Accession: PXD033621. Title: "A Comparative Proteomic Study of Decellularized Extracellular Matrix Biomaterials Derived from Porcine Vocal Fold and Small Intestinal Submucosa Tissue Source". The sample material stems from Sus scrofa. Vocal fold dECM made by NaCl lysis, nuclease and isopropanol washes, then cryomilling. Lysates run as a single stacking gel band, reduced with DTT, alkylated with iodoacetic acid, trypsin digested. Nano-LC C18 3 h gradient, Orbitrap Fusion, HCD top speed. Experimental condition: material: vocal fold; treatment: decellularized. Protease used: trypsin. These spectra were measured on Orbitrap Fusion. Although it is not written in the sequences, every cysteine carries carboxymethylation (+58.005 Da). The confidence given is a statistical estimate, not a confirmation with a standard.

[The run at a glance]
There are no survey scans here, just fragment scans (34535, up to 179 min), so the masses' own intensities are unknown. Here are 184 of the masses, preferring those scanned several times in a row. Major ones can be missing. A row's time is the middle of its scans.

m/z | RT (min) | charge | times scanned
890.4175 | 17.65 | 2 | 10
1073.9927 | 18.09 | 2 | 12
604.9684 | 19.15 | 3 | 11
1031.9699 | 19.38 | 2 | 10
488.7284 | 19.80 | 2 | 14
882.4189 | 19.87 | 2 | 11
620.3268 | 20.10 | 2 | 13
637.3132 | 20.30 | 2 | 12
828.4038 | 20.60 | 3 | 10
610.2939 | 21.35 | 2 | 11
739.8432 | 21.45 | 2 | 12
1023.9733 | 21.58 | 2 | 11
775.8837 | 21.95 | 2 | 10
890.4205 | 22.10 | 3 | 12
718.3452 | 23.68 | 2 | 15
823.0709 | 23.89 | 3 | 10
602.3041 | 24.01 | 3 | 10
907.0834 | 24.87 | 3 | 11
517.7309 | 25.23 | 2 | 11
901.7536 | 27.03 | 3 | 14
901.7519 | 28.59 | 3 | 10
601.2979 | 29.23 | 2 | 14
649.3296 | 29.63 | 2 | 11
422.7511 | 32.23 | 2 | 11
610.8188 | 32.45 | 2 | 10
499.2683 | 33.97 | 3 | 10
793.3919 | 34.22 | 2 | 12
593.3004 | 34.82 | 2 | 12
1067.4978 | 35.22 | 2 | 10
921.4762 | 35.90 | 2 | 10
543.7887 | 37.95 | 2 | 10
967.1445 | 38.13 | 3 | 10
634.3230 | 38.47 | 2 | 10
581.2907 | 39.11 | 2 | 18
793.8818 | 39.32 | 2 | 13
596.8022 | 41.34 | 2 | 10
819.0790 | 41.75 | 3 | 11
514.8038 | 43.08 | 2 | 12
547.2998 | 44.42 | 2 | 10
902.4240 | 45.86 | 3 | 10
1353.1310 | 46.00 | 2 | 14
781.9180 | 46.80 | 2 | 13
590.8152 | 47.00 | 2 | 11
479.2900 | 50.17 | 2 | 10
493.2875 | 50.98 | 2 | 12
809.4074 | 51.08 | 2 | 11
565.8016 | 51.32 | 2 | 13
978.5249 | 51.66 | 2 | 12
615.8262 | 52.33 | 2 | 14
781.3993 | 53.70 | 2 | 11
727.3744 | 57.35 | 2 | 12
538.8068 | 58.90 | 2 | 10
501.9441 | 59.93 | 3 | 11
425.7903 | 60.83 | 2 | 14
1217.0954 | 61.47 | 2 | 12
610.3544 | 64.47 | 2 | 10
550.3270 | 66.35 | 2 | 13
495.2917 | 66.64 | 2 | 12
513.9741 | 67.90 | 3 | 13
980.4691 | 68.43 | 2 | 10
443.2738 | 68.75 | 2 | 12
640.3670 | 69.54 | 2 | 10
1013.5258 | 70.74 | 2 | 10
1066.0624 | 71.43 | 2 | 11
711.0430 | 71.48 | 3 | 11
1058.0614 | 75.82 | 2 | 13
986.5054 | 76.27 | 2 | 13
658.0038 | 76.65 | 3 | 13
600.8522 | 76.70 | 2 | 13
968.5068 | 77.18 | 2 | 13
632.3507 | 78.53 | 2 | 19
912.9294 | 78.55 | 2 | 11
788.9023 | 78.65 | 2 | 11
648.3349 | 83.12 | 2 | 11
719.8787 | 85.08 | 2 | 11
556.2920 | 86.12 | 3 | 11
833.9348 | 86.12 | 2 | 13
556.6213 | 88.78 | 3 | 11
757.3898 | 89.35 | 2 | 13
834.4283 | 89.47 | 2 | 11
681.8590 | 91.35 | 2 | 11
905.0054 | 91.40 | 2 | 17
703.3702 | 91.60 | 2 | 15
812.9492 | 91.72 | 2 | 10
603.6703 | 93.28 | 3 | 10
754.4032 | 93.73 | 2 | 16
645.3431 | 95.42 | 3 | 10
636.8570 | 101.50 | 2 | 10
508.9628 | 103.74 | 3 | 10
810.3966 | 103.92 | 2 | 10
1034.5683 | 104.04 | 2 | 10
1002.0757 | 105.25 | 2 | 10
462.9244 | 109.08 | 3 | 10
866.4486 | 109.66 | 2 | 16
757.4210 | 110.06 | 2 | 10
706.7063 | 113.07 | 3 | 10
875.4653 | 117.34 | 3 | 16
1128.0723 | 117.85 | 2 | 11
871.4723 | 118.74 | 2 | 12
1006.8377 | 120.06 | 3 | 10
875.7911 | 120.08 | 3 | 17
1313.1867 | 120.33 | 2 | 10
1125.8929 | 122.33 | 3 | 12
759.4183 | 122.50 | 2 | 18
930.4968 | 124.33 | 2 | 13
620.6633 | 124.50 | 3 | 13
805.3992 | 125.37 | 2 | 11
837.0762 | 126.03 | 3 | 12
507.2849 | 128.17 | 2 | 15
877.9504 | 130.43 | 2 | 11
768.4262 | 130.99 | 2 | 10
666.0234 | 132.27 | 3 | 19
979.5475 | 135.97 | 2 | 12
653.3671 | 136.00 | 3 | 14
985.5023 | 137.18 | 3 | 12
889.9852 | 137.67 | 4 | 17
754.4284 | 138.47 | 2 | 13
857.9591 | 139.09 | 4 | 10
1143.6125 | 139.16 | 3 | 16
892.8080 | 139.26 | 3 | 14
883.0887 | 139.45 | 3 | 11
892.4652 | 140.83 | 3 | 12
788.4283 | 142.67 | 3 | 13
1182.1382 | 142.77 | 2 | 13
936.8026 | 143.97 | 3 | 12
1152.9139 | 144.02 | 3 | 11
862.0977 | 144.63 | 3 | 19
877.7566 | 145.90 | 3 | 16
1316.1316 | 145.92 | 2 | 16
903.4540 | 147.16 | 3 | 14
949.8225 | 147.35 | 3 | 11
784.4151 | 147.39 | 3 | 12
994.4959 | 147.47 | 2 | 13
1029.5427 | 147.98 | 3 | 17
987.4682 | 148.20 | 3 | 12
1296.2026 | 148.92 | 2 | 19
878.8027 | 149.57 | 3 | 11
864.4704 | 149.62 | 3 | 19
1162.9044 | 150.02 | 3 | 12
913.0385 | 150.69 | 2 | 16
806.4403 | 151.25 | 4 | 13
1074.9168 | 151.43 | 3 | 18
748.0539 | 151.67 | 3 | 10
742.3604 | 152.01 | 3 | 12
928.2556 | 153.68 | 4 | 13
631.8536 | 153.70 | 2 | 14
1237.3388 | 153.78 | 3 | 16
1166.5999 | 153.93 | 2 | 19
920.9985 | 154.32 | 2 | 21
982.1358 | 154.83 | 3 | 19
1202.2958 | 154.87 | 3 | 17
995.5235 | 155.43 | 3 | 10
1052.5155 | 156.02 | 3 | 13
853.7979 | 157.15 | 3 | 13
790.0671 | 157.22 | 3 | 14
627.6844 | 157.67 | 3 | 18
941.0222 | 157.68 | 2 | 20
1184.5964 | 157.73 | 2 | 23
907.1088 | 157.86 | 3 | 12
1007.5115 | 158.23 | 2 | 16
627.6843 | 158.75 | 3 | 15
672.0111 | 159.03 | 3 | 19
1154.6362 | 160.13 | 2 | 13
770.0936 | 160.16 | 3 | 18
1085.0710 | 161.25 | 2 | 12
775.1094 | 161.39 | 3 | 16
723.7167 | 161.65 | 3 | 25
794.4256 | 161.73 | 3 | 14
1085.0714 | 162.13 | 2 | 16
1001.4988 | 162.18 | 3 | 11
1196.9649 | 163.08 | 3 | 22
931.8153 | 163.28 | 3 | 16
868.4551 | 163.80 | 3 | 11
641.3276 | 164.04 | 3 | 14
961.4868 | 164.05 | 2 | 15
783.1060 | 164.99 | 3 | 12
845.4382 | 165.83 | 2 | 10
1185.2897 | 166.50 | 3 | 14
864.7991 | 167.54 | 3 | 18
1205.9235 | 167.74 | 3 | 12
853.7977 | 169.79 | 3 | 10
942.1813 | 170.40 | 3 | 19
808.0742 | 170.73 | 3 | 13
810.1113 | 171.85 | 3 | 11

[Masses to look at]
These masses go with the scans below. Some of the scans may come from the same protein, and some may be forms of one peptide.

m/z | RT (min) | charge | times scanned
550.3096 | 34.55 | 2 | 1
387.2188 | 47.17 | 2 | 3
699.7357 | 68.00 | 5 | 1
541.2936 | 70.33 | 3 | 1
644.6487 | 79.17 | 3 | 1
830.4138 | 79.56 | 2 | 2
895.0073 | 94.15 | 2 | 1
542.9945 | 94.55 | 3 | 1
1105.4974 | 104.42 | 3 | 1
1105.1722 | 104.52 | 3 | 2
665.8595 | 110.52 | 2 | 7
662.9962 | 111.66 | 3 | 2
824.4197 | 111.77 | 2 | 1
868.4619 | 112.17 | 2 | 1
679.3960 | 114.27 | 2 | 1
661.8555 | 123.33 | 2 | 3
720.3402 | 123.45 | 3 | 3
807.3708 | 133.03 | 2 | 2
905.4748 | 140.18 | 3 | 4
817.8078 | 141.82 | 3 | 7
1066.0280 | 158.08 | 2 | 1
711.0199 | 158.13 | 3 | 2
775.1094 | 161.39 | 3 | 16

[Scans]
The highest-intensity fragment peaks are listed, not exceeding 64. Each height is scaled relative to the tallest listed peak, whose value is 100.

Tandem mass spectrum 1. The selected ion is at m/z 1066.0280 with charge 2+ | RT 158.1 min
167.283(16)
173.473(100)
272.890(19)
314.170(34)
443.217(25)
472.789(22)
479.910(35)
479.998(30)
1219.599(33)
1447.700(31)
Rank 1: IEAELQDICNDVLELLDK 60%; else something else 40%
Peak labels: 314.170 b3 | 443.217 b4 | 1219.599 y10 | 1447.700 y12

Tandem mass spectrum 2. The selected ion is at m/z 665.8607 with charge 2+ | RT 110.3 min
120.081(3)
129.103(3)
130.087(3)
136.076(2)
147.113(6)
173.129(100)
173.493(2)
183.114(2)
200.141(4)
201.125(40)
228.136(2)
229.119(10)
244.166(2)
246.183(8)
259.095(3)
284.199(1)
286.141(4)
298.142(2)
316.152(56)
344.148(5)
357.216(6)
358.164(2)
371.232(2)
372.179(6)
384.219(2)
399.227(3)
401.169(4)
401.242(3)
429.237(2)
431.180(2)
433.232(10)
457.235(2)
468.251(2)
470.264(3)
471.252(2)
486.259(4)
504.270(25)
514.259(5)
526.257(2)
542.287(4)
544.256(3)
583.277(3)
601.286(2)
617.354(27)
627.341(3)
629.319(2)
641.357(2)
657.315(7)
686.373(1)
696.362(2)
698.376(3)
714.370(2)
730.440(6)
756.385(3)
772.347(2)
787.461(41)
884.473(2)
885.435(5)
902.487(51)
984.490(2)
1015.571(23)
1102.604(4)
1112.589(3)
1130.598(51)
Rank 1: SLDLDSIIAEVR 45%; else something else 55%
Peak labels: 173.129 a2 | 183.114 b2-H2O | 201.125 b2 | 298.142 b3-H2O | 316.152 b3 | 429.237 b4 | 457.235 y4-NH3 | 544.256 b5 | 787.461 y7 | 884.473 y8-H2O | 902.487 y8 | 1015.571 y9 | 1112.589 y10-H2O | 1130.598 y10

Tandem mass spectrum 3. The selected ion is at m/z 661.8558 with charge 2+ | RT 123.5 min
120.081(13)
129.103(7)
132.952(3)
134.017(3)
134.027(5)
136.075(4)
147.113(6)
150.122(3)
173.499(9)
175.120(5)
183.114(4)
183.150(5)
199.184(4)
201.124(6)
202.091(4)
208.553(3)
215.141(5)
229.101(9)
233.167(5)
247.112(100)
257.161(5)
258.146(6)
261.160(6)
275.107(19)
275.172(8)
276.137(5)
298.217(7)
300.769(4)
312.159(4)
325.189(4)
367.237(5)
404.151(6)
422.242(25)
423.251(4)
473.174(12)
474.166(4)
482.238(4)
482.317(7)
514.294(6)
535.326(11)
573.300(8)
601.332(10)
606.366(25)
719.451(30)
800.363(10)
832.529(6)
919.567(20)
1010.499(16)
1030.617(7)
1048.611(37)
Rank 1: CIESLIAIFQK 99%
Peak labels: 120.081 immonium F | 129.103 y1-H2O | 134.027 a1 | 147.113 y1 | 183.114 int SL-H2O | 201.124 int SL | 233.167 int IF-CO | 247.112 a2 | 257.161 y2-H2O | 258.146 y2-NH3 | 261.160 int IF | 275.107 b2 | 275.172 y2 | 276.137 int FQ | 298.217 int LIA | 404.151 b3 | 422.242 y3 | 473.174 b4-H2O | 535.326 y4 | 606.366 y5 | 719.451 y6 | 832.529 y7 | 919.567 y8 | 1048.611 y9

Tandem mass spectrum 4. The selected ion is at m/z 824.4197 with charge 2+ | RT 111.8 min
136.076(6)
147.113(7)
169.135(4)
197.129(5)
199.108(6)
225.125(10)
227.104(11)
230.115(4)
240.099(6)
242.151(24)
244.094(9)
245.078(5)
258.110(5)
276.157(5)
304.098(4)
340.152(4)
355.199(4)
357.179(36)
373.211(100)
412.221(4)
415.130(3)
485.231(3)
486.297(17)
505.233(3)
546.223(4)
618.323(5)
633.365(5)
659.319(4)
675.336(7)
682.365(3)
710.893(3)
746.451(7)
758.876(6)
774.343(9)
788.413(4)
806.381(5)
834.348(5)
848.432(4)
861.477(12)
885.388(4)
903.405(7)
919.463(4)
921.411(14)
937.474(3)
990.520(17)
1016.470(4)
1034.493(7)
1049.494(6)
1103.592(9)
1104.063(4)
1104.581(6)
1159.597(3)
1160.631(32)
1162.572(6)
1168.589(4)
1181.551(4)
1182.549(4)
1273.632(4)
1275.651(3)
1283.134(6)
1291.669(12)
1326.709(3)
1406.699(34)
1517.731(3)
Rank 1: LQDMGLEDLFIPEK 99%
Peak labels: 147.113 y1 | 199.108 int PE-CO | 225.125 b2-NH3 | 227.104 int PE | 242.151 b2 | 244.094 int QD | 245.078 int ED | 276.157 y2 | 304.098 int DMG | 340.152 b3-NH3 | 355.199 y3-H2O | 357.179 b3 | 373.211 y3 | 486.297 y4 | 505.233 int EDLF | 633.365 y5 | 746.451 y6 | 758.876 y13-H2O 2+ | 861.477 y7 | 990.520 y8 | 1160.631 y10 | 1291.669 y11 | 1406.699 y12 | 1517.731 y13-NH3

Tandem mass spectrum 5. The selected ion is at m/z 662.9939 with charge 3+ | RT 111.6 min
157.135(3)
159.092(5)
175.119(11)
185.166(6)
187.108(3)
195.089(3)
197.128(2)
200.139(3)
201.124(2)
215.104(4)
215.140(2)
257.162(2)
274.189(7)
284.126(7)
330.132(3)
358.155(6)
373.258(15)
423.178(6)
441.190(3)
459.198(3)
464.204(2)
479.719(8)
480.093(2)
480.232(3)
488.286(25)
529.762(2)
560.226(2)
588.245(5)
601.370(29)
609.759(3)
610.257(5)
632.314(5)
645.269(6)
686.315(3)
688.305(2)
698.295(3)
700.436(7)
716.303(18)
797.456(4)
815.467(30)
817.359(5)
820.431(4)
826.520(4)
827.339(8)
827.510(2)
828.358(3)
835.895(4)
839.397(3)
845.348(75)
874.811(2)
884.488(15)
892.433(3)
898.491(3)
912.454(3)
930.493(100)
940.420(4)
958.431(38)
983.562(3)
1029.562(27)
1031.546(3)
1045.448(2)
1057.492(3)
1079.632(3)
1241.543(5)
Rank 1: GHYTEGAELVDS(fo)VLDVVR 90%
Peak labels: 175.119 y1 | 187.108 int VD-CO | 195.089 b2 | 215.104 int VD | 257.162 y2-NH3 | 274.189 y2 | 330.132 int VDS(fo) | 358.155 b3 | 373.258 y3 | 423.178 b8 2+ | 441.190 b4-H2O | 459.198 b4 | 479.719 b9 2+ | 488.286 y4 | 588.245 b5 | 601.370 y5 | 645.269 b6 | 688.305 a7 | 698.295 b7-H2O | 700.436 y6 | 716.303 b7 | 797.456 y7-H2O | 815.467 y7 | 827.339 b8-H2O | 845.348 b8 | 930.493 y8 | 940.420 b9-H2O | 958.431 b9 | 1029.562 y9 | 1057.492 b10

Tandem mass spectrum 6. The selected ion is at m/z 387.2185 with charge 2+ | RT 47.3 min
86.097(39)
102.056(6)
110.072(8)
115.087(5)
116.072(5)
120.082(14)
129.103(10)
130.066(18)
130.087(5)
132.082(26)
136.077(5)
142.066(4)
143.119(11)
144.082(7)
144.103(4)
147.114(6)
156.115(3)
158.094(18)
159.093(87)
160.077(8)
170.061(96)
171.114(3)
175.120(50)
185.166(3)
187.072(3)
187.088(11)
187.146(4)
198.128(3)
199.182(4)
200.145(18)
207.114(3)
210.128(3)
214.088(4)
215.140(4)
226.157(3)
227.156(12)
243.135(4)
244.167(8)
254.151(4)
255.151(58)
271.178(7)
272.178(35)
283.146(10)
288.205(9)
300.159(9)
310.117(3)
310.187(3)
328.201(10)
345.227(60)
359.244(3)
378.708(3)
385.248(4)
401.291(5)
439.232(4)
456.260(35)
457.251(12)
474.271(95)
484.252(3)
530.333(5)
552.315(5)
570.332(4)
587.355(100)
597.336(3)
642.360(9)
Rank 1: (fo)-TGNKGLR 60%; else something else 40%
Peak labels: 86.097 immonium L/I | 102.056 a1 | 158.094 y1-NH3 | 175.120 y1 | 187.072 b2 | 271.178 y2-NH3 | 288.205 y2 | 300.159 b6 2+ | 328.201 y3-NH3 | 345.227 y3 | 378.708 precursor-NH3 2+ | 570.332 y5-NH3 | 587.355 y5

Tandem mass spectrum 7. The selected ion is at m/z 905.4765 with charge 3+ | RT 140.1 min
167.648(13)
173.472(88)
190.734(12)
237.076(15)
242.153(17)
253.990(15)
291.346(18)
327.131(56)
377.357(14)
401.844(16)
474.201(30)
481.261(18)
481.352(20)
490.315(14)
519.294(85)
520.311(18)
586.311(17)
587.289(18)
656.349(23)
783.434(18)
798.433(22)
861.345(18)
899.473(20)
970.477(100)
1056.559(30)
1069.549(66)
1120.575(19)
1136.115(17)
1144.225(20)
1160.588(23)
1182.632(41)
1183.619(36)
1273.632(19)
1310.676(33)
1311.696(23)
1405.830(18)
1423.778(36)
Rank 1: QSGAFLSTSEGLILQLVGDAAHPQFK 90%
Peak labels: 242.153 int LQ | 327.131 b4-NH3 | 474.201 b5-NH3 | 519.294 y4 | 587.289 b6-NH3 | 656.349 y5 | 798.433 y7 | 899.473 precursor-H2O 3+ | 970.477 y9 | 1069.549 y10 | 1182.632 y11 | 1273.632 b13-H2O | 1310.676 y12 | 1423.778 y13

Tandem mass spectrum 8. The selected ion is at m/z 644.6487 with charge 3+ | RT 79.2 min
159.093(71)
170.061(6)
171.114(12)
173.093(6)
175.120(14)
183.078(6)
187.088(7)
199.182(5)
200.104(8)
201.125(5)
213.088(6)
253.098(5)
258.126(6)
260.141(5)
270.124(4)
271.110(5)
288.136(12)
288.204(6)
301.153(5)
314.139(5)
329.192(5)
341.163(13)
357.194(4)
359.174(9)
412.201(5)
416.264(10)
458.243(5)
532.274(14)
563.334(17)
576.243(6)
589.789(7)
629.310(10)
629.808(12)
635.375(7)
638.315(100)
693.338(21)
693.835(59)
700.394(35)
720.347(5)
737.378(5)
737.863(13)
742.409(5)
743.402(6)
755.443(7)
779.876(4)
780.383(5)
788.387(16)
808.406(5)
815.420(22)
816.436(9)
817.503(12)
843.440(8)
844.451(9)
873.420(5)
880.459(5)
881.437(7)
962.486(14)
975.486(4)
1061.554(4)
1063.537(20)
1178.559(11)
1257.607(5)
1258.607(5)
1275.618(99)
Rank 1: VAWTAQPDTFDHFQLR 99%
Peak labels: 159.093 immonium W | 171.114 b2 | 173.093 int TA | 175.120 y1 | 200.104 int AQ | 213.088 int PD | 258.126 int AW | 260.141 int WT-CO | 270.124 int WT-H2O | 288.136 int WT | 288.204 y2 | 301.153 int TAQ | 314.139 int PDT | 341.163 int AWT-H2O | 357.194 b3 | 359.174 int AWT | 416.264 y3 | 458.243 b4 | 532.274 y8 2+ | 563.334 y4 | 589.789 y9 2+ | 629.310 y10-H2O 2+ | 629.808 y10-H2O 2+ M+1 | 638.315 y10 2+ | 693.338 y11-H2O 2+ | 693.835 y11-NH3 2+ | 700.394 y5 | 737.863 y12 2+ | 779.876 y13-NH3 2+ | 780.383 y13-NH3 2+ M+1 | 788.387 y13 2+ | 815.420 y6 | 962.486 y7 | 1063.537 y8 | 1178.559 y9 | 1257.607 y10-H2O | 1258.607 y10-H2O M+1 | 1275.618 y10

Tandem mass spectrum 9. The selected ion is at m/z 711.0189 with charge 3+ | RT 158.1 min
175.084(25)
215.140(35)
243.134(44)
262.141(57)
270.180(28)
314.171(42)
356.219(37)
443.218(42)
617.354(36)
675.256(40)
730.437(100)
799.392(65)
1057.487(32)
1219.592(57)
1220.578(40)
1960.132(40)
Rank 1: IEAELQDICNDVLELLDK 90%
Peak labels: 215.140 a2 | 243.134 b2 | 262.141 y2 | 314.171 b3 | 356.219 int LEL | 443.218 b4 | 617.354 y5 | 730.437 y6 | 799.392 b7 | 1219.592 y10

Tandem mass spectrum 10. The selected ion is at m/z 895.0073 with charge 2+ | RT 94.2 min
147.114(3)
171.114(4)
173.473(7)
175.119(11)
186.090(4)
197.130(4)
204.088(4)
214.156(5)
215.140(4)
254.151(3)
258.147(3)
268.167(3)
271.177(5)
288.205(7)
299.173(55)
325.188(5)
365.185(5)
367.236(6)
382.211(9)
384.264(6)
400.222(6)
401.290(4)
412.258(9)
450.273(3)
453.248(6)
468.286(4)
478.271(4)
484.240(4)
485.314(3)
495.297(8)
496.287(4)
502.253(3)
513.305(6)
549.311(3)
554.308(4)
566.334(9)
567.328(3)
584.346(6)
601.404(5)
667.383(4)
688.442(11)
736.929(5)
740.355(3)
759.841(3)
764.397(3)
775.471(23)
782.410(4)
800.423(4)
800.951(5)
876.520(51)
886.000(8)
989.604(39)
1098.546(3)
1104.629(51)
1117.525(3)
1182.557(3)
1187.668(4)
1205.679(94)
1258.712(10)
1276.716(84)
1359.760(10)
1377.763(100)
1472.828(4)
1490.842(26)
Rank 1: LGQLTATDITSSSLLLR 99%
Peak labels: 171.114 b2 | 175.119 y1 | 186.090 int GQ | 197.130 int LT-H2O | 215.140 int LT | 271.177 a3 | 288.205 y2 | 299.173 b3 | 384.264 y3-NH3 | 400.222 int GQLT | 401.290 y3 | 412.258 b4 | 485.314 a5 | 513.305 b5 | 566.334 b6-H2O | 584.346 b6 | 601.404 y5 | 667.383 b7-H2O | 688.442 y6 | 736.929 y14-H2O 2+ | 775.471 y7 | 782.410 b8-H2O | 800.423 b8 | 800.951 y15-H2O 2+ | 876.520 y8 | 886.000 precursor-H2O 2+ | 989.604 y9 | 1104.629 y10 | 1187.668 y11-H2O | 1205.679 y11 | 1258.712 y12-H2O | 1276.716 y12 | 1359.760 y13-H2O | 1377.763 y13 | 1472.828 y14-H2O | 1490.842 y14

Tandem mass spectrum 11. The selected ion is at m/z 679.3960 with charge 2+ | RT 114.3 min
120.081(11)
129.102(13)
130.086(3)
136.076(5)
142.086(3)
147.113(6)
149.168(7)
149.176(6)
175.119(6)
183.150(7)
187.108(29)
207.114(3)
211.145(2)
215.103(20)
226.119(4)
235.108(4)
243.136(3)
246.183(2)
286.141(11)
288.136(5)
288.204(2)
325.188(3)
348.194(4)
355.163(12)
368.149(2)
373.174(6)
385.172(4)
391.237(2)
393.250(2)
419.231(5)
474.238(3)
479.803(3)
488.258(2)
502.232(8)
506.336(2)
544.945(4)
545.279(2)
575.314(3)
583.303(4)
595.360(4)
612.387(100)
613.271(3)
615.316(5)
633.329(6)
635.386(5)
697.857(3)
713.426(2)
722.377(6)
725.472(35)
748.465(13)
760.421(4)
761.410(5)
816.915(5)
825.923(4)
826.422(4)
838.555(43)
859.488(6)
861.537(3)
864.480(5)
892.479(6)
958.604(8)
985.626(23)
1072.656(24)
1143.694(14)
Rank 1: DVASFLIPQVIR 99%
Peak labels: 120.081 immonium F | 175.119 y1 | 183.150 int IP-CO | 187.108 a2 | 207.114 int SF-CO | 211.145 int IP | 215.103 b2 | 226.119 int PQ | 235.108 int SF | 286.141 b3 | 288.204 y2 | 325.188 int PQV | 348.194 int SFL | 355.163 b4-H2O | 373.174 b4 | 419.231 int ASFL | 502.232 b5-H2O | 595.360 y5-NH3 | 612.387 y5 | 615.316 b6-H2O | 633.329 b6 | 725.472 y6 | 838.555 y7 | 985.626 y8 | 1072.656 y9 | 1143.694 y10

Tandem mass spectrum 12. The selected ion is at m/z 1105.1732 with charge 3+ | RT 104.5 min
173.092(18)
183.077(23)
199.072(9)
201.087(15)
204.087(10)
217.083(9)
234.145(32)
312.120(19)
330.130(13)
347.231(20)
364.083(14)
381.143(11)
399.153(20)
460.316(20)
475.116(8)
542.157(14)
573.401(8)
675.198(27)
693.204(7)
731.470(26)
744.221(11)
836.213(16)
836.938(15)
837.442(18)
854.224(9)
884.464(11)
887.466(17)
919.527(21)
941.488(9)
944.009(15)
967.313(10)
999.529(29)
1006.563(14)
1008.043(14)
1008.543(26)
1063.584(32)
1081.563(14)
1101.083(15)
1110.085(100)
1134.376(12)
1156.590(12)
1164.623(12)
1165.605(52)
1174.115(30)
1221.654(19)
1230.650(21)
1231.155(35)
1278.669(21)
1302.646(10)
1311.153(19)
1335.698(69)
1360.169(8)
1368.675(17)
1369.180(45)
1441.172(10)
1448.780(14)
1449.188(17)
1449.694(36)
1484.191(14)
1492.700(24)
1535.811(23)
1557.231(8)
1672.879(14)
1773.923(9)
Rank 1: EAESCDCLQGFQLTHSLGGGTGSGMGTLLISK 99%
Peak labels: 173.092 a2 | 183.077 b2-H2O | 199.072 int ES-H2O | 201.087 b2 | 217.083 int ES | 234.145 y2 | 312.120 b3-H2O | 330.130 b3 | 347.231 y3 | 364.083 int SCD | 399.153 b4-H2O | 460.316 y4 | 573.401 y5 | 675.198 b6-H2O | 693.204 b6 | 731.470 y7 | 836.213 b7-H2O | 836.938 y18 2+ | 837.442 y18 2+ M+1 | 854.224 b7 | 887.466 y19 2+ | 919.527 y9 | 944.009 y20 2+ | 967.313 b8 | 999.529 y21-NH3 2+ | 1006.563 y10 | 1008.043 y21 2+ | 1008.543 y21 2+ M+1 | 1063.584 y11 | 1081.563 y22 2+ | 1101.083 y23-H2O 2+ | 1110.085 y23 2+ | 1134.376 b10-H2O | 1164.623 y12 | 1165.605 y24-NH3 2+ | 1174.115 y24 2+ | 1221.654 y13 | 1230.650 y25 2+ | 1231.155 y25 2+ M+1 | 1278.669 y14 | 1302.646 y26-NH3 2+ | 1311.153 y26 2+ | 1335.698 y15 | 1360.169 y27-NH3 2+ | 1368.675 y27 2+ | 1369.180 y27 2+ M+1 | 1448.780 y16 | 1449.188 y28 2+ | 1449.694 y28 2+ M+1 | 1484.191 y29-NH3 2+ | 1492.700 y29 2+ | 1535.811 y17 | 1557.231 y30 2+ | 1672.879 y18 | 1773.923 y19

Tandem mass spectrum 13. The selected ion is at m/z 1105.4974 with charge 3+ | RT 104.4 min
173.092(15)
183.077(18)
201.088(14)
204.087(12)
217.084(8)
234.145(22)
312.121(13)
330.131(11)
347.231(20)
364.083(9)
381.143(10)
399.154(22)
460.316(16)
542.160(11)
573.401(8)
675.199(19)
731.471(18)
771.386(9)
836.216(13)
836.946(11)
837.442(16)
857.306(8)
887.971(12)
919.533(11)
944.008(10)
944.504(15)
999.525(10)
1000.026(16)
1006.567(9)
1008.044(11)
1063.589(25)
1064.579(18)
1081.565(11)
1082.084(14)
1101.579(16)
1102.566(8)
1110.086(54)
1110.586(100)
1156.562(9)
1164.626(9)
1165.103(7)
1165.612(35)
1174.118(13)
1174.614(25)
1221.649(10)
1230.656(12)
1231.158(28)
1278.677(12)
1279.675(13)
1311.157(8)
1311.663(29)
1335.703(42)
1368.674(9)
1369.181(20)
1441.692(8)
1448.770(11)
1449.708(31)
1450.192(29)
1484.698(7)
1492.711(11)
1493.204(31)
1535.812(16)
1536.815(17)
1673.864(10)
Rank 1: EAESCDCLQGFQLTHSLGGGTGSGMGTLLISK with an M+1 precursor 70%; else EAESCDCLQ(deam)GFQLTHSLGGGTGSGMGTLLISK 20%
Either deamidation, or the instrument picked a heavier isotope.
Peak labels for the leading candidate: 173.092 a2 | 183.077 b2-H2O | 201.088 b2 | 217.084 int ES | 234.145 y2 | 312.121 b3-H2O | 330.131 b3 | 347.231 y3 | 364.083 int SCD | 399.154 b4-H2O | 460.316 y4 | 573.401 y5 | 675.199 b6-H2O | 731.471 y7 | 836.216 b7-H2O | 836.946 y18 2+ | 837.442 y18 2+ M+1 | 919.533 y9 | 944.008 y20 2+ | 944.504 y20 2+ M+1 | 999.525 y21-NH3 2+ | 1000.026 y21-NH3 2+ M+1 | 1006.567 y10 | 1008.044 y21 2+ | 1063.589 y11 | 1081.565 y22 2+ | 1101.579 y23-NH3 2+ | 1110.086 y23 2+ | 1110.586 y23 2+ M+1 | 1164.626 y12 | 1165.103 y24-H2O 2+ | 1165.612 y24-NH3 2+ | 1174.118 y24 2+ | 1174.614 y24 2+ M+1 | 1221.649 y13 | 1230.656 y25 2+ | 1231.158 y25 2+ M+1 | 1278.677 y14 | 1279.675 y14 M+1 | 1311.157 y26 2+ | 1311.663 y26 2+ M+1 | 1335.703 y15 | 1368.674 y27 2+ | 1369.181 y27 2+ M+1 | 1448.770 y16 | 1492.711 y29 2+ | 1493.204 y29 2+ M+1 | 1535.812 y17 | 1536.815 y17 M+1

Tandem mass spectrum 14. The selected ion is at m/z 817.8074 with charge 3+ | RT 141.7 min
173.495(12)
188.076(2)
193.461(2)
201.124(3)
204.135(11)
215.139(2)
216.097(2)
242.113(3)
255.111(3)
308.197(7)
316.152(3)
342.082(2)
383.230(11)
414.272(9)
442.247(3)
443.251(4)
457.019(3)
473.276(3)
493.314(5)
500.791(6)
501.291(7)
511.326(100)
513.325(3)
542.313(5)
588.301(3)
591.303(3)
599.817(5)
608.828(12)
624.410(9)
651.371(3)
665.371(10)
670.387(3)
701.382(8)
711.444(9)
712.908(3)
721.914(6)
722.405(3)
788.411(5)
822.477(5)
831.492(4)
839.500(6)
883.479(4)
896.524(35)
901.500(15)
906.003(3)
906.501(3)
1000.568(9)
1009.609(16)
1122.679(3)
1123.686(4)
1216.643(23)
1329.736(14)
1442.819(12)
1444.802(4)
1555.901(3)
Rank 1: KSSGLDLSLVTDLLLGQSLPPLGK 99%
Peak labels: 201.124 int LS | 204.135 y2 | 216.097 int QS | 308.197 int LPP | 316.152 int DLS | 414.272 y4 | 442.247 b9-H2O 2+ | 443.251 int TDLL | 473.276 b5 | 500.791 b10 2+ | 511.326 y5 | 542.313 b11-H2O 2+ | 588.301 b6 | 599.817 b12-H2O 2+ | 608.828 b12 2+ | 624.410 y6 | 665.371 b13 2+ | 701.382 b7 | 711.444 y7 | 712.908 b14-H2O 2+ | 721.914 b14 2+ | 788.411 b8 | 822.477 y8-NH3 | 839.500 y8 | 883.479 b9-H2O | 896.524 y9 | 901.500 b9 | 906.003 b18-NH3 2+ | 906.501 b18-NH3 2+ M+1 | 1000.568 b10 | 1009.609 y10 | 1122.679 y11 | 1123.686 y11 M+1 | 1216.643 b12 | 1329.736 b13 | 1442.819 b14 | 1555.901 b15

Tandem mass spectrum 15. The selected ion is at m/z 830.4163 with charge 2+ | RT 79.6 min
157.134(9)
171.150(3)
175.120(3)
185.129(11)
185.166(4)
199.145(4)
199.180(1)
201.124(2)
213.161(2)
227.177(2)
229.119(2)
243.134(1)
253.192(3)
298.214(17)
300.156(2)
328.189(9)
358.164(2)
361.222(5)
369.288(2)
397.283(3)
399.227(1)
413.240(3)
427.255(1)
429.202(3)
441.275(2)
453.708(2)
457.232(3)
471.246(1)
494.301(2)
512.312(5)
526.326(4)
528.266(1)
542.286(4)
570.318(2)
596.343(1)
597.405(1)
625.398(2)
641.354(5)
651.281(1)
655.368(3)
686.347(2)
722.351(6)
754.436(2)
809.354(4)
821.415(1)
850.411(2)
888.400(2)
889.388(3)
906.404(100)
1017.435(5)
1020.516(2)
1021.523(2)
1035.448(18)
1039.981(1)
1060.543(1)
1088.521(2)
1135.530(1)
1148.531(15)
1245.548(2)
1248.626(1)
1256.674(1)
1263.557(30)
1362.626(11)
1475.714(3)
Rank 1: AILVDLEPGTM(ox)DS(fo)VR 30%; else AILVDLEPGT(fo)M(ox)DSVR 30%; else AILVDLEP(ox)GT(fo)MDSVR 15%; else something else 25%
The doubt is over which residue is modified.
Peak labels for the leading candidate: 157.134 a2 | 175.120 y1 | 185.129 b2 | 185.166 int LV-CO | 199.180 int IL-CO | 201.124 int DL-CO | 213.161 int LV | 227.177 int IL | 229.119 int DL | 243.134 int LE | 298.214 b3 | 328.189 int LVD | 358.164 int DLE | 369.288 a4 | 397.283 b4 | 441.275 int ILVD | 453.708 y8 2+ | 457.232 int VDLE | 494.301 b5-H2O | 512.312 b5 | 625.398 b6 | 651.281 y5 | 754.436 b7 | 809.354 y7 | 821.415 precursor-H2O 2+ | 888.400 y8-H2O | 906.404 y8 | 1017.435 y9-H2O | 1035.448 y9 | 1148.531 y10 | 1245.548 y11-H2O | 1263.557 y11 | 1362.626 y12 | 1475.714 y13

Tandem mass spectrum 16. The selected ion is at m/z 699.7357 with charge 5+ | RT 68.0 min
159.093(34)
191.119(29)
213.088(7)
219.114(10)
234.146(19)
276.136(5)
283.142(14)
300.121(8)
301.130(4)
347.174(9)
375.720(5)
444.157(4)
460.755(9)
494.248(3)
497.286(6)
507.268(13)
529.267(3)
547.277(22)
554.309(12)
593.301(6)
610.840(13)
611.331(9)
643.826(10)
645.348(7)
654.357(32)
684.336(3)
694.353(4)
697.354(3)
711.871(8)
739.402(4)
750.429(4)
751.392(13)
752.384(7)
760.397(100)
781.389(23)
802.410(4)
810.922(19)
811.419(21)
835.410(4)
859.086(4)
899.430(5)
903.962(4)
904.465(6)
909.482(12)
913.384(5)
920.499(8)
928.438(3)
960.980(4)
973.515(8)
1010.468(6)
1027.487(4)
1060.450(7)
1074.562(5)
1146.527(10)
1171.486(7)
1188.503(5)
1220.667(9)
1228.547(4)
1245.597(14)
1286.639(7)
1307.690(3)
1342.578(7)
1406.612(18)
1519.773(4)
Rank 1: AFQFVETHGEVCPANWTPDSPTIKPHPTDSK 99%
Peak labels: 159.093 immonium W | 191.119 a2 | 213.088 int PD | 219.114 b2 | 234.146 y2 | 276.136 int FQ | 283.142 int PAN | 300.121 int PDS | 301.130 int NW | 347.174 b3 | 444.157 int CPAN | 494.248 b4 | 507.268 y14 3+ | 529.267 y5-H2O | 547.277 y5 | 610.840 y11 2+ | 645.348 y12-H2O 2+ | 654.357 y12 2+ | 684.336 y6 | 711.871 y13 2+ | 751.392 y14-H2O 2+ | 760.397 y14 2+ | 781.389 y7 | 802.410 y15-NH3 2+ | 810.922 y15 2+ | 811.419 y15 2+ M+1 | 903.962 y16 2+ | 904.465 y16 2+ M+1 | 909.482 y8 | 960.980 y17 2+ | 1146.527 b10 | 1220.667 y11 | 1245.597 b11 | 1307.690 y12 | 1406.612 b12 | 1519.773 y14

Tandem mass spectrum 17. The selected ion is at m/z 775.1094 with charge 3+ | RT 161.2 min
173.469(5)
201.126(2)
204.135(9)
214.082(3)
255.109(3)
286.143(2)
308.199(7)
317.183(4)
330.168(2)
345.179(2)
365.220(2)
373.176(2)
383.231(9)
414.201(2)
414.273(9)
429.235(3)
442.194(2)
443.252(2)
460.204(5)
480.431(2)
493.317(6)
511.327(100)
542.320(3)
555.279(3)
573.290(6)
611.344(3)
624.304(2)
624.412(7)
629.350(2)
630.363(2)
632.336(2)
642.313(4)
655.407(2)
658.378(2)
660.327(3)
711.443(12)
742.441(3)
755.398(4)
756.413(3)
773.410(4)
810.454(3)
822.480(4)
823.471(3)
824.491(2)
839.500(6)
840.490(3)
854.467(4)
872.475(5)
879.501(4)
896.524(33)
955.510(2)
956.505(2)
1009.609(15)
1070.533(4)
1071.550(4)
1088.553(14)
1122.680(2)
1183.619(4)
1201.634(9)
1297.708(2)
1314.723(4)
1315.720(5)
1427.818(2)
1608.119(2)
Against scan 14, the neutral mass is about 128.09 Da lighter. Shared peaks include scan 14's y2, y4, y5, y6, y7, y8, y9 and y10. Shifted by that mass: that scan's b5 to 345.179 (b4 here), b6 to 460.204 (b5 here), b7 to 573.290 (b6 here), b8 to 660.327 (b7 here), b9 to 773.410 (b8 here).
Rank 1: SSGLDLSLVTDLLLGQSLPPLGK 99%
Peak labels: 201.126 int LS | 204.135 y2 | 214.082 b3-H2O | 286.143 int GLD | 308.199 int LPP | 317.183 a4 | 330.168 int TDL | 345.179 b4 | 365.220 int PPLG | 373.176 int SGLD | 414.273 y4 | 429.235 int LDLS | 442.194 b5-H2O | 443.252 int TDLL | 460.204 b5 | 511.327 y5 | 555.279 b6-H2O | 573.290 b6 | 624.412 y6 | 642.313 b7-H2O | 660.327 b7 | 711.443 y7 | 755.398 b8-H2O | 773.410 b8 | 822.480 y8-NH3 | 839.500 y8 | 854.467 b9-H2O | 872.475 b9 | 879.501 y9-NH3 | 896.524 y9 | 955.510 b10-H2O | 956.505 b10-H2O M+1 | 1009.609 y10 | 1070.533 b11-H2O | 1088.553 b11 | 1183.619 b12-H2O | 1201.634 b12 | 1314.723 b13 | 1315.720 b13 M+1 | 1427.818 b14

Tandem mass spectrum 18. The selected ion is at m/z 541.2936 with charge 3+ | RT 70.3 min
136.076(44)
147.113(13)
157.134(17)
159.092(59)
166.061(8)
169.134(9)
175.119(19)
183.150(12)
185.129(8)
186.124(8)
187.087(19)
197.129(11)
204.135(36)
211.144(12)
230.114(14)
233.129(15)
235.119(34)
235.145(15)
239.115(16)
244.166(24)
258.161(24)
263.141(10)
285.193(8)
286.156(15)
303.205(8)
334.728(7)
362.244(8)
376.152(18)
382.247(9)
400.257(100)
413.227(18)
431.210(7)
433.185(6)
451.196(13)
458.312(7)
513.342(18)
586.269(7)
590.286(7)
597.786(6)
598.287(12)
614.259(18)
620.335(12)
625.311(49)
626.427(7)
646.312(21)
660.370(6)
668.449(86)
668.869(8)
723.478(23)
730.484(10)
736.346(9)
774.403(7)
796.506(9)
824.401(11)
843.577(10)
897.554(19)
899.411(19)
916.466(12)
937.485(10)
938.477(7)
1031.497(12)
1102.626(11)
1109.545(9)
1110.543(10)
Rank 1: VWPHSEYPLIPVGK 99%
Peak labels: 136.076 immonium Y | 147.113 y1 | 159.092 immonium W | 186.124 y2-H2O | 204.135 y2 | 258.161 a2 | 285.193 y3-H2O | 286.156 b2 | 303.205 y3 | 362.244 y7 2+ | 382.247 y4-H2O | 400.257 y4 | 451.196 int PHSE | 513.342 y5 | 614.259 int PHSEY | 626.427 y6 | 668.869 y12 2+ | 723.478 y7 | 736.346 b6 | 899.411 b7 | 1102.626 y10 | 1109.545 b9 | 1110.543 b9 M+1
Further peaks fit a co-eluting peptide: VYVSSFWPYDYKPDTHR [z=4] - 175.119 y1 | 263.141 b2 | 413.227 y3 | 625.311 y5 | 916.466 y7 | 1031.497 y8

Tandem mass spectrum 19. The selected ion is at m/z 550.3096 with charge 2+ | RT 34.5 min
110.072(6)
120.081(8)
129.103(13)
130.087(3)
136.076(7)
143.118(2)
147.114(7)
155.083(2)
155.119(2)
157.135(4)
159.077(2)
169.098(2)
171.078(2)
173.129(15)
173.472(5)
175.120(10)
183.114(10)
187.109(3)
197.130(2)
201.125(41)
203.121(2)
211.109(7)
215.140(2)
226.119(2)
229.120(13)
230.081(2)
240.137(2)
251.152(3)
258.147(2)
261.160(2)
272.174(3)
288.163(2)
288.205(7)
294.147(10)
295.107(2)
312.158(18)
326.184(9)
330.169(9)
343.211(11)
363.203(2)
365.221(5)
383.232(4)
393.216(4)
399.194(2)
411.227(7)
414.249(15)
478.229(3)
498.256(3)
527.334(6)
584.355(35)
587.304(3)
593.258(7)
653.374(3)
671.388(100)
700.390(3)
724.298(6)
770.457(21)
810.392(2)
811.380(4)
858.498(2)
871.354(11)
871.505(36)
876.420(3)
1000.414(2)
Rank 1: EVTVSGLAPAR 99%
Peak labels: 169.098 int AP | 175.120 y1 | 187.109 int VS | 201.125 a2 | 211.109 b2-H2O | 229.120 b2 | 240.137 int APA | 258.147 int SGL | 312.158 b3-H2O | 326.184 y3-NH3 | 330.169 b3 | 343.211 y3 | 411.227 b4-H2O | 414.249 y4 | 498.256 b5-H2O | 527.334 y5 | 584.355 y6 | 653.374 y7-H2O | 671.388 y7 | 770.457 y8 | 871.505 y9

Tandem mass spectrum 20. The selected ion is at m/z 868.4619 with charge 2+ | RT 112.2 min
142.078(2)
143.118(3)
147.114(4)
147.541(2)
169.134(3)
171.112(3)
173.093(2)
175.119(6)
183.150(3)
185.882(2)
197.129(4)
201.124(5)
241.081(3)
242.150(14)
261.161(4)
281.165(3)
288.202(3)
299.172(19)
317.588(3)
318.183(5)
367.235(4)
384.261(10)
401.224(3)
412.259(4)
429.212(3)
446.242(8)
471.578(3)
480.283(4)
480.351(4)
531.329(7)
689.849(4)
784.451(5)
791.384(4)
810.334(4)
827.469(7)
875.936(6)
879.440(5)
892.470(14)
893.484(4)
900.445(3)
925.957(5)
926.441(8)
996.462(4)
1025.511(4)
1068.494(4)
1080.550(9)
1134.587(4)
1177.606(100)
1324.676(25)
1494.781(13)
Rank 1: LQGLFPSTPYSAWLR 99%
Peak labels: 143.118 int GL-CO | 171.112 int GL | 175.119 y1 | 242.150 b2 | 261.161 int LF | 281.165 b3-H2O | 288.202 y2 | 299.172 b3 | 318.183 int GLF | 384.261 a4 | 412.259 b4 | 446.242 int QGLF | 892.470 y7 | 1080.550 y9 | 1177.606 y10 | 1324.676 y11 | 1494.781 y13

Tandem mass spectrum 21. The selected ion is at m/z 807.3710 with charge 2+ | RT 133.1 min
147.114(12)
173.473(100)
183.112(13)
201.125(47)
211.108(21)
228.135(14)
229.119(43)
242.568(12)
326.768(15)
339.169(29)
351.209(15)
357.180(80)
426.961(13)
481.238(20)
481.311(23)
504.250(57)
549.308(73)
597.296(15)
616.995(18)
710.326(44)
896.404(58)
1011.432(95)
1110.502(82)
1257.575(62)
Rank 1: (fo)-SIQFVDWCPTGFK 75%; else S(fo)IQFVDWCPTGFK 10%
The doubt is over which residue is modified.
Peak labels for the leading candidate: 147.114 y1 | 201.125 a2 | 211.108 b2-H2O | 229.119 b2 | 339.169 b3-H2O | 351.209 y3 | 357.180 b3 | 504.250 b4 | 549.308 y5 | 710.326 y6 | 896.404 y7 | 1011.432 y8 | 1110.502 y9 | 1257.575 y10

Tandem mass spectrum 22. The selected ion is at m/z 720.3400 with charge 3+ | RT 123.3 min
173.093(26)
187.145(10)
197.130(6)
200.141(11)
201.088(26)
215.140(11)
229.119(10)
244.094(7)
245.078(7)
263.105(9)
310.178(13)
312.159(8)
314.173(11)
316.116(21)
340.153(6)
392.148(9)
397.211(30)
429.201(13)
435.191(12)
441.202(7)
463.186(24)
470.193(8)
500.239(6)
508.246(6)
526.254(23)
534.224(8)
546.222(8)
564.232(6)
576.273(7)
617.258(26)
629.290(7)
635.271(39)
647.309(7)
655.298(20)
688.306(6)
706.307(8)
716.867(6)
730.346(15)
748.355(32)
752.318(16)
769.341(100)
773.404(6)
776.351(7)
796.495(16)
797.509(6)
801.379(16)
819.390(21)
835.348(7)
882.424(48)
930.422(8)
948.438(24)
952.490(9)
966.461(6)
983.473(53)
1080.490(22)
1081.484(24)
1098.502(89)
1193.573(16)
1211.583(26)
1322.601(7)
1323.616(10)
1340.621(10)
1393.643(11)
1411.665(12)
Rank 1: TAFDEAIAELDTLNEESYK 99%
Peak labels: 173.093 b2 | 187.145 int TL-CO | 197.130 int TL-H2O | 201.088 int EA | 215.140 int TL | 229.119 int LD | 244.094 int NE | 245.078 int DE | 263.105 int FD | 310.178 y2 | 314.173 int EAI | 316.116 int DEA | 392.148 int FDE | 397.211 y3 | 429.201 int DEAI | 435.191 b4 | 463.186 int AFDE | 508.246 y4-H2O | 526.254 y4 | 546.222 b5-H2O | 564.232 b5 | 617.258 b6-H2O | 635.271 b6 | 655.298 y5 | 730.346 b7-H2O | 748.355 b7 | 752.318 y6-NH3 | 769.341 y6 | 801.379 b8-H2O | 819.390 b8 | 882.424 y7 | 930.422 b9-H2O | 948.438 b9 | 983.473 y8 | 1080.490 y9-H2O | 1081.484 y9-NH3 | 1098.502 y9 | 1193.573 y10-H2O | 1211.583 y10 | 1340.621 y11 | 1393.643 y12-H2O | 1411.665 y12

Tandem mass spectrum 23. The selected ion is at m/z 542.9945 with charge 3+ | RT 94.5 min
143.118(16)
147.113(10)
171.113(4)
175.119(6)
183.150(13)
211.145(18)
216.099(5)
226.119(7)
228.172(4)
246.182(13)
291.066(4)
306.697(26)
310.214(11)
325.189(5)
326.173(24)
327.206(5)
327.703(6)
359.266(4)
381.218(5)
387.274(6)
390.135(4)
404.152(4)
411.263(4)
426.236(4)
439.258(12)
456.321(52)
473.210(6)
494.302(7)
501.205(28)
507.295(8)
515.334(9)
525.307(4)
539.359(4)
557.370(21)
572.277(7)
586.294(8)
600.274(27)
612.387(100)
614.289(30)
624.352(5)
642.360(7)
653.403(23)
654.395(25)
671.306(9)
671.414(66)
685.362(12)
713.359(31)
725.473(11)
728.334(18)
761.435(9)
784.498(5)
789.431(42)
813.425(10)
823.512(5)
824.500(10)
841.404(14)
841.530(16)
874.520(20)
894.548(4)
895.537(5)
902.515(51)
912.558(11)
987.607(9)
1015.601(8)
Against scan 11, this peptide measures about 269.18 Da heavier. The peaks in common include scan 11's y1, y5 and y6. Shifted by that mass: that scan's b4 to 642.360 (b6 here), b6 to 902.515 (b8 here).
Rank 1: IRDVASFLIPQVIR 99%
Peak labels: 175.119 y1 | 306.697 y5 2+ | 325.189 int PQV | 387.274 y3 | 515.334 y4 | 612.387 y5 | 624.352 b6-H2O | 642.360 b6 | 725.473 y6 | 761.435 a7 | 789.431 b7 | 874.520 a8 | 902.515 b8 | 987.607 a9 | 1015.601 b9

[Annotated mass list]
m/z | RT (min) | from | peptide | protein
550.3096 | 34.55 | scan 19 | EVTVSGLAPAR | TNXB
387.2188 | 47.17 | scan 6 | (fo)-TGNKGLR (uncertain) | KIF22, if the peptide is right
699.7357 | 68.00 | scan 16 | AFQFVETHGEVCPANWTPDSPTIKPHPTDSK | PRDX3
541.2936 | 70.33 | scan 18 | VWPHSEYPLIPVGK | CAT
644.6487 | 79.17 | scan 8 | VAWTAQPDTFDHFQLR | TNXB
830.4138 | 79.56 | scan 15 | AILVDLEPGTM(ox)DS(fo)VR (only a guess) | TUBB (or a close relative), if the peptide is right
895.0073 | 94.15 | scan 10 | LGQLTATDITSSSLLLR | TNXB
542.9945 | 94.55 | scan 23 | IRDVASFLIPQVIR | RETN
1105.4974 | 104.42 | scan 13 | EAESCDCLQGFQLTHSLGGGTGSGMGTLLISK with an M+1 precursor (uncertain) | TUBB
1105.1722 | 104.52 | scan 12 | EAESCDCLQGFQLTHSLGGGTGSGMGTLLISK | TUBB
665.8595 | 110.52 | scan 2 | SLDLDSIIAEVR (only a guess) | -
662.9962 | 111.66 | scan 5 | GHYTEGAELVDS(fo)VLDVVR | TUBB (or a close relative)
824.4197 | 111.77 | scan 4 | LQDMGLEDLFIPEK | Antithrombin-III (A0A8D1U2U1)
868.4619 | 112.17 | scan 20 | LQGLFPSTPYSAWLR | TNXB
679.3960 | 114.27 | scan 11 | DVASFLIPQVIR | RETN
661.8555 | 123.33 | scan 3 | CIESLIAIFQK | S100A11
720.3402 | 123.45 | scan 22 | TAFDEAIAELDTLNEESYK | 14-3-3 protein beta/alpha (A0A480LG53)
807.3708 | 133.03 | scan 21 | (fo)-SIQFVDWCPTGFK (site uncertain) | TUBA1B
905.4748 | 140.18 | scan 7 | QSGAFLSTSEGLILQLVGDAAHPQFK | ISOC2
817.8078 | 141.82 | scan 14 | KSSGLDLSLVTDLLLGQSLPPLGK | BPIFB5
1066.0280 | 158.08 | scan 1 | IEAELQDICNDVLELLDK (uncertain) | 14-3-3 protein beta/alpha (A0A480LG53), if the peptide is right
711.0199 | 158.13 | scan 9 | IEAELQDICNDVLELLDK | 14-3-3 protein beta/alpha (A0A480LG53)
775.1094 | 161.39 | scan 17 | SSGLDLSLVTDLLLGQSLPPLGK | BPIFB5

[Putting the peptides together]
- Scans 5, 12 and 13: 2 peptides of Tubulin beta chain (TUBB, Q767L7). These scans cover residues 104-121 and 123-154 of its 444 residues. 1 of the peptides could also come from a close relative. Scan 15 may belong here too.
- Scans 8, 10, 19 and 20: 4 peptides of Tenascin XB (TNXB, A0A8D0Q1S3). These scans cover residues 972-987, 1058-1074, 3204-3214 and 3881-3895 of its 4137 residues.
- Scans 9 and 22: 2 peptides of 14-3-3 protein beta/alpha (A0A480LG53). These scans cover residues 149-166 and 257-275 of its 307 residues. Scan 1 may belong here too.
- Scans 11 and 23: 2 peptides of Resistin (RETN, A0A8D0PLF8). These scans cover residues 32-45 of its 208 residues.
- Scans 14 and 17: 2 peptides of Long palate lung and nasal epithelium protein 5 (BPIFB5, A0A4X1T131). These scans cover residues 80-103 of its 492 residues.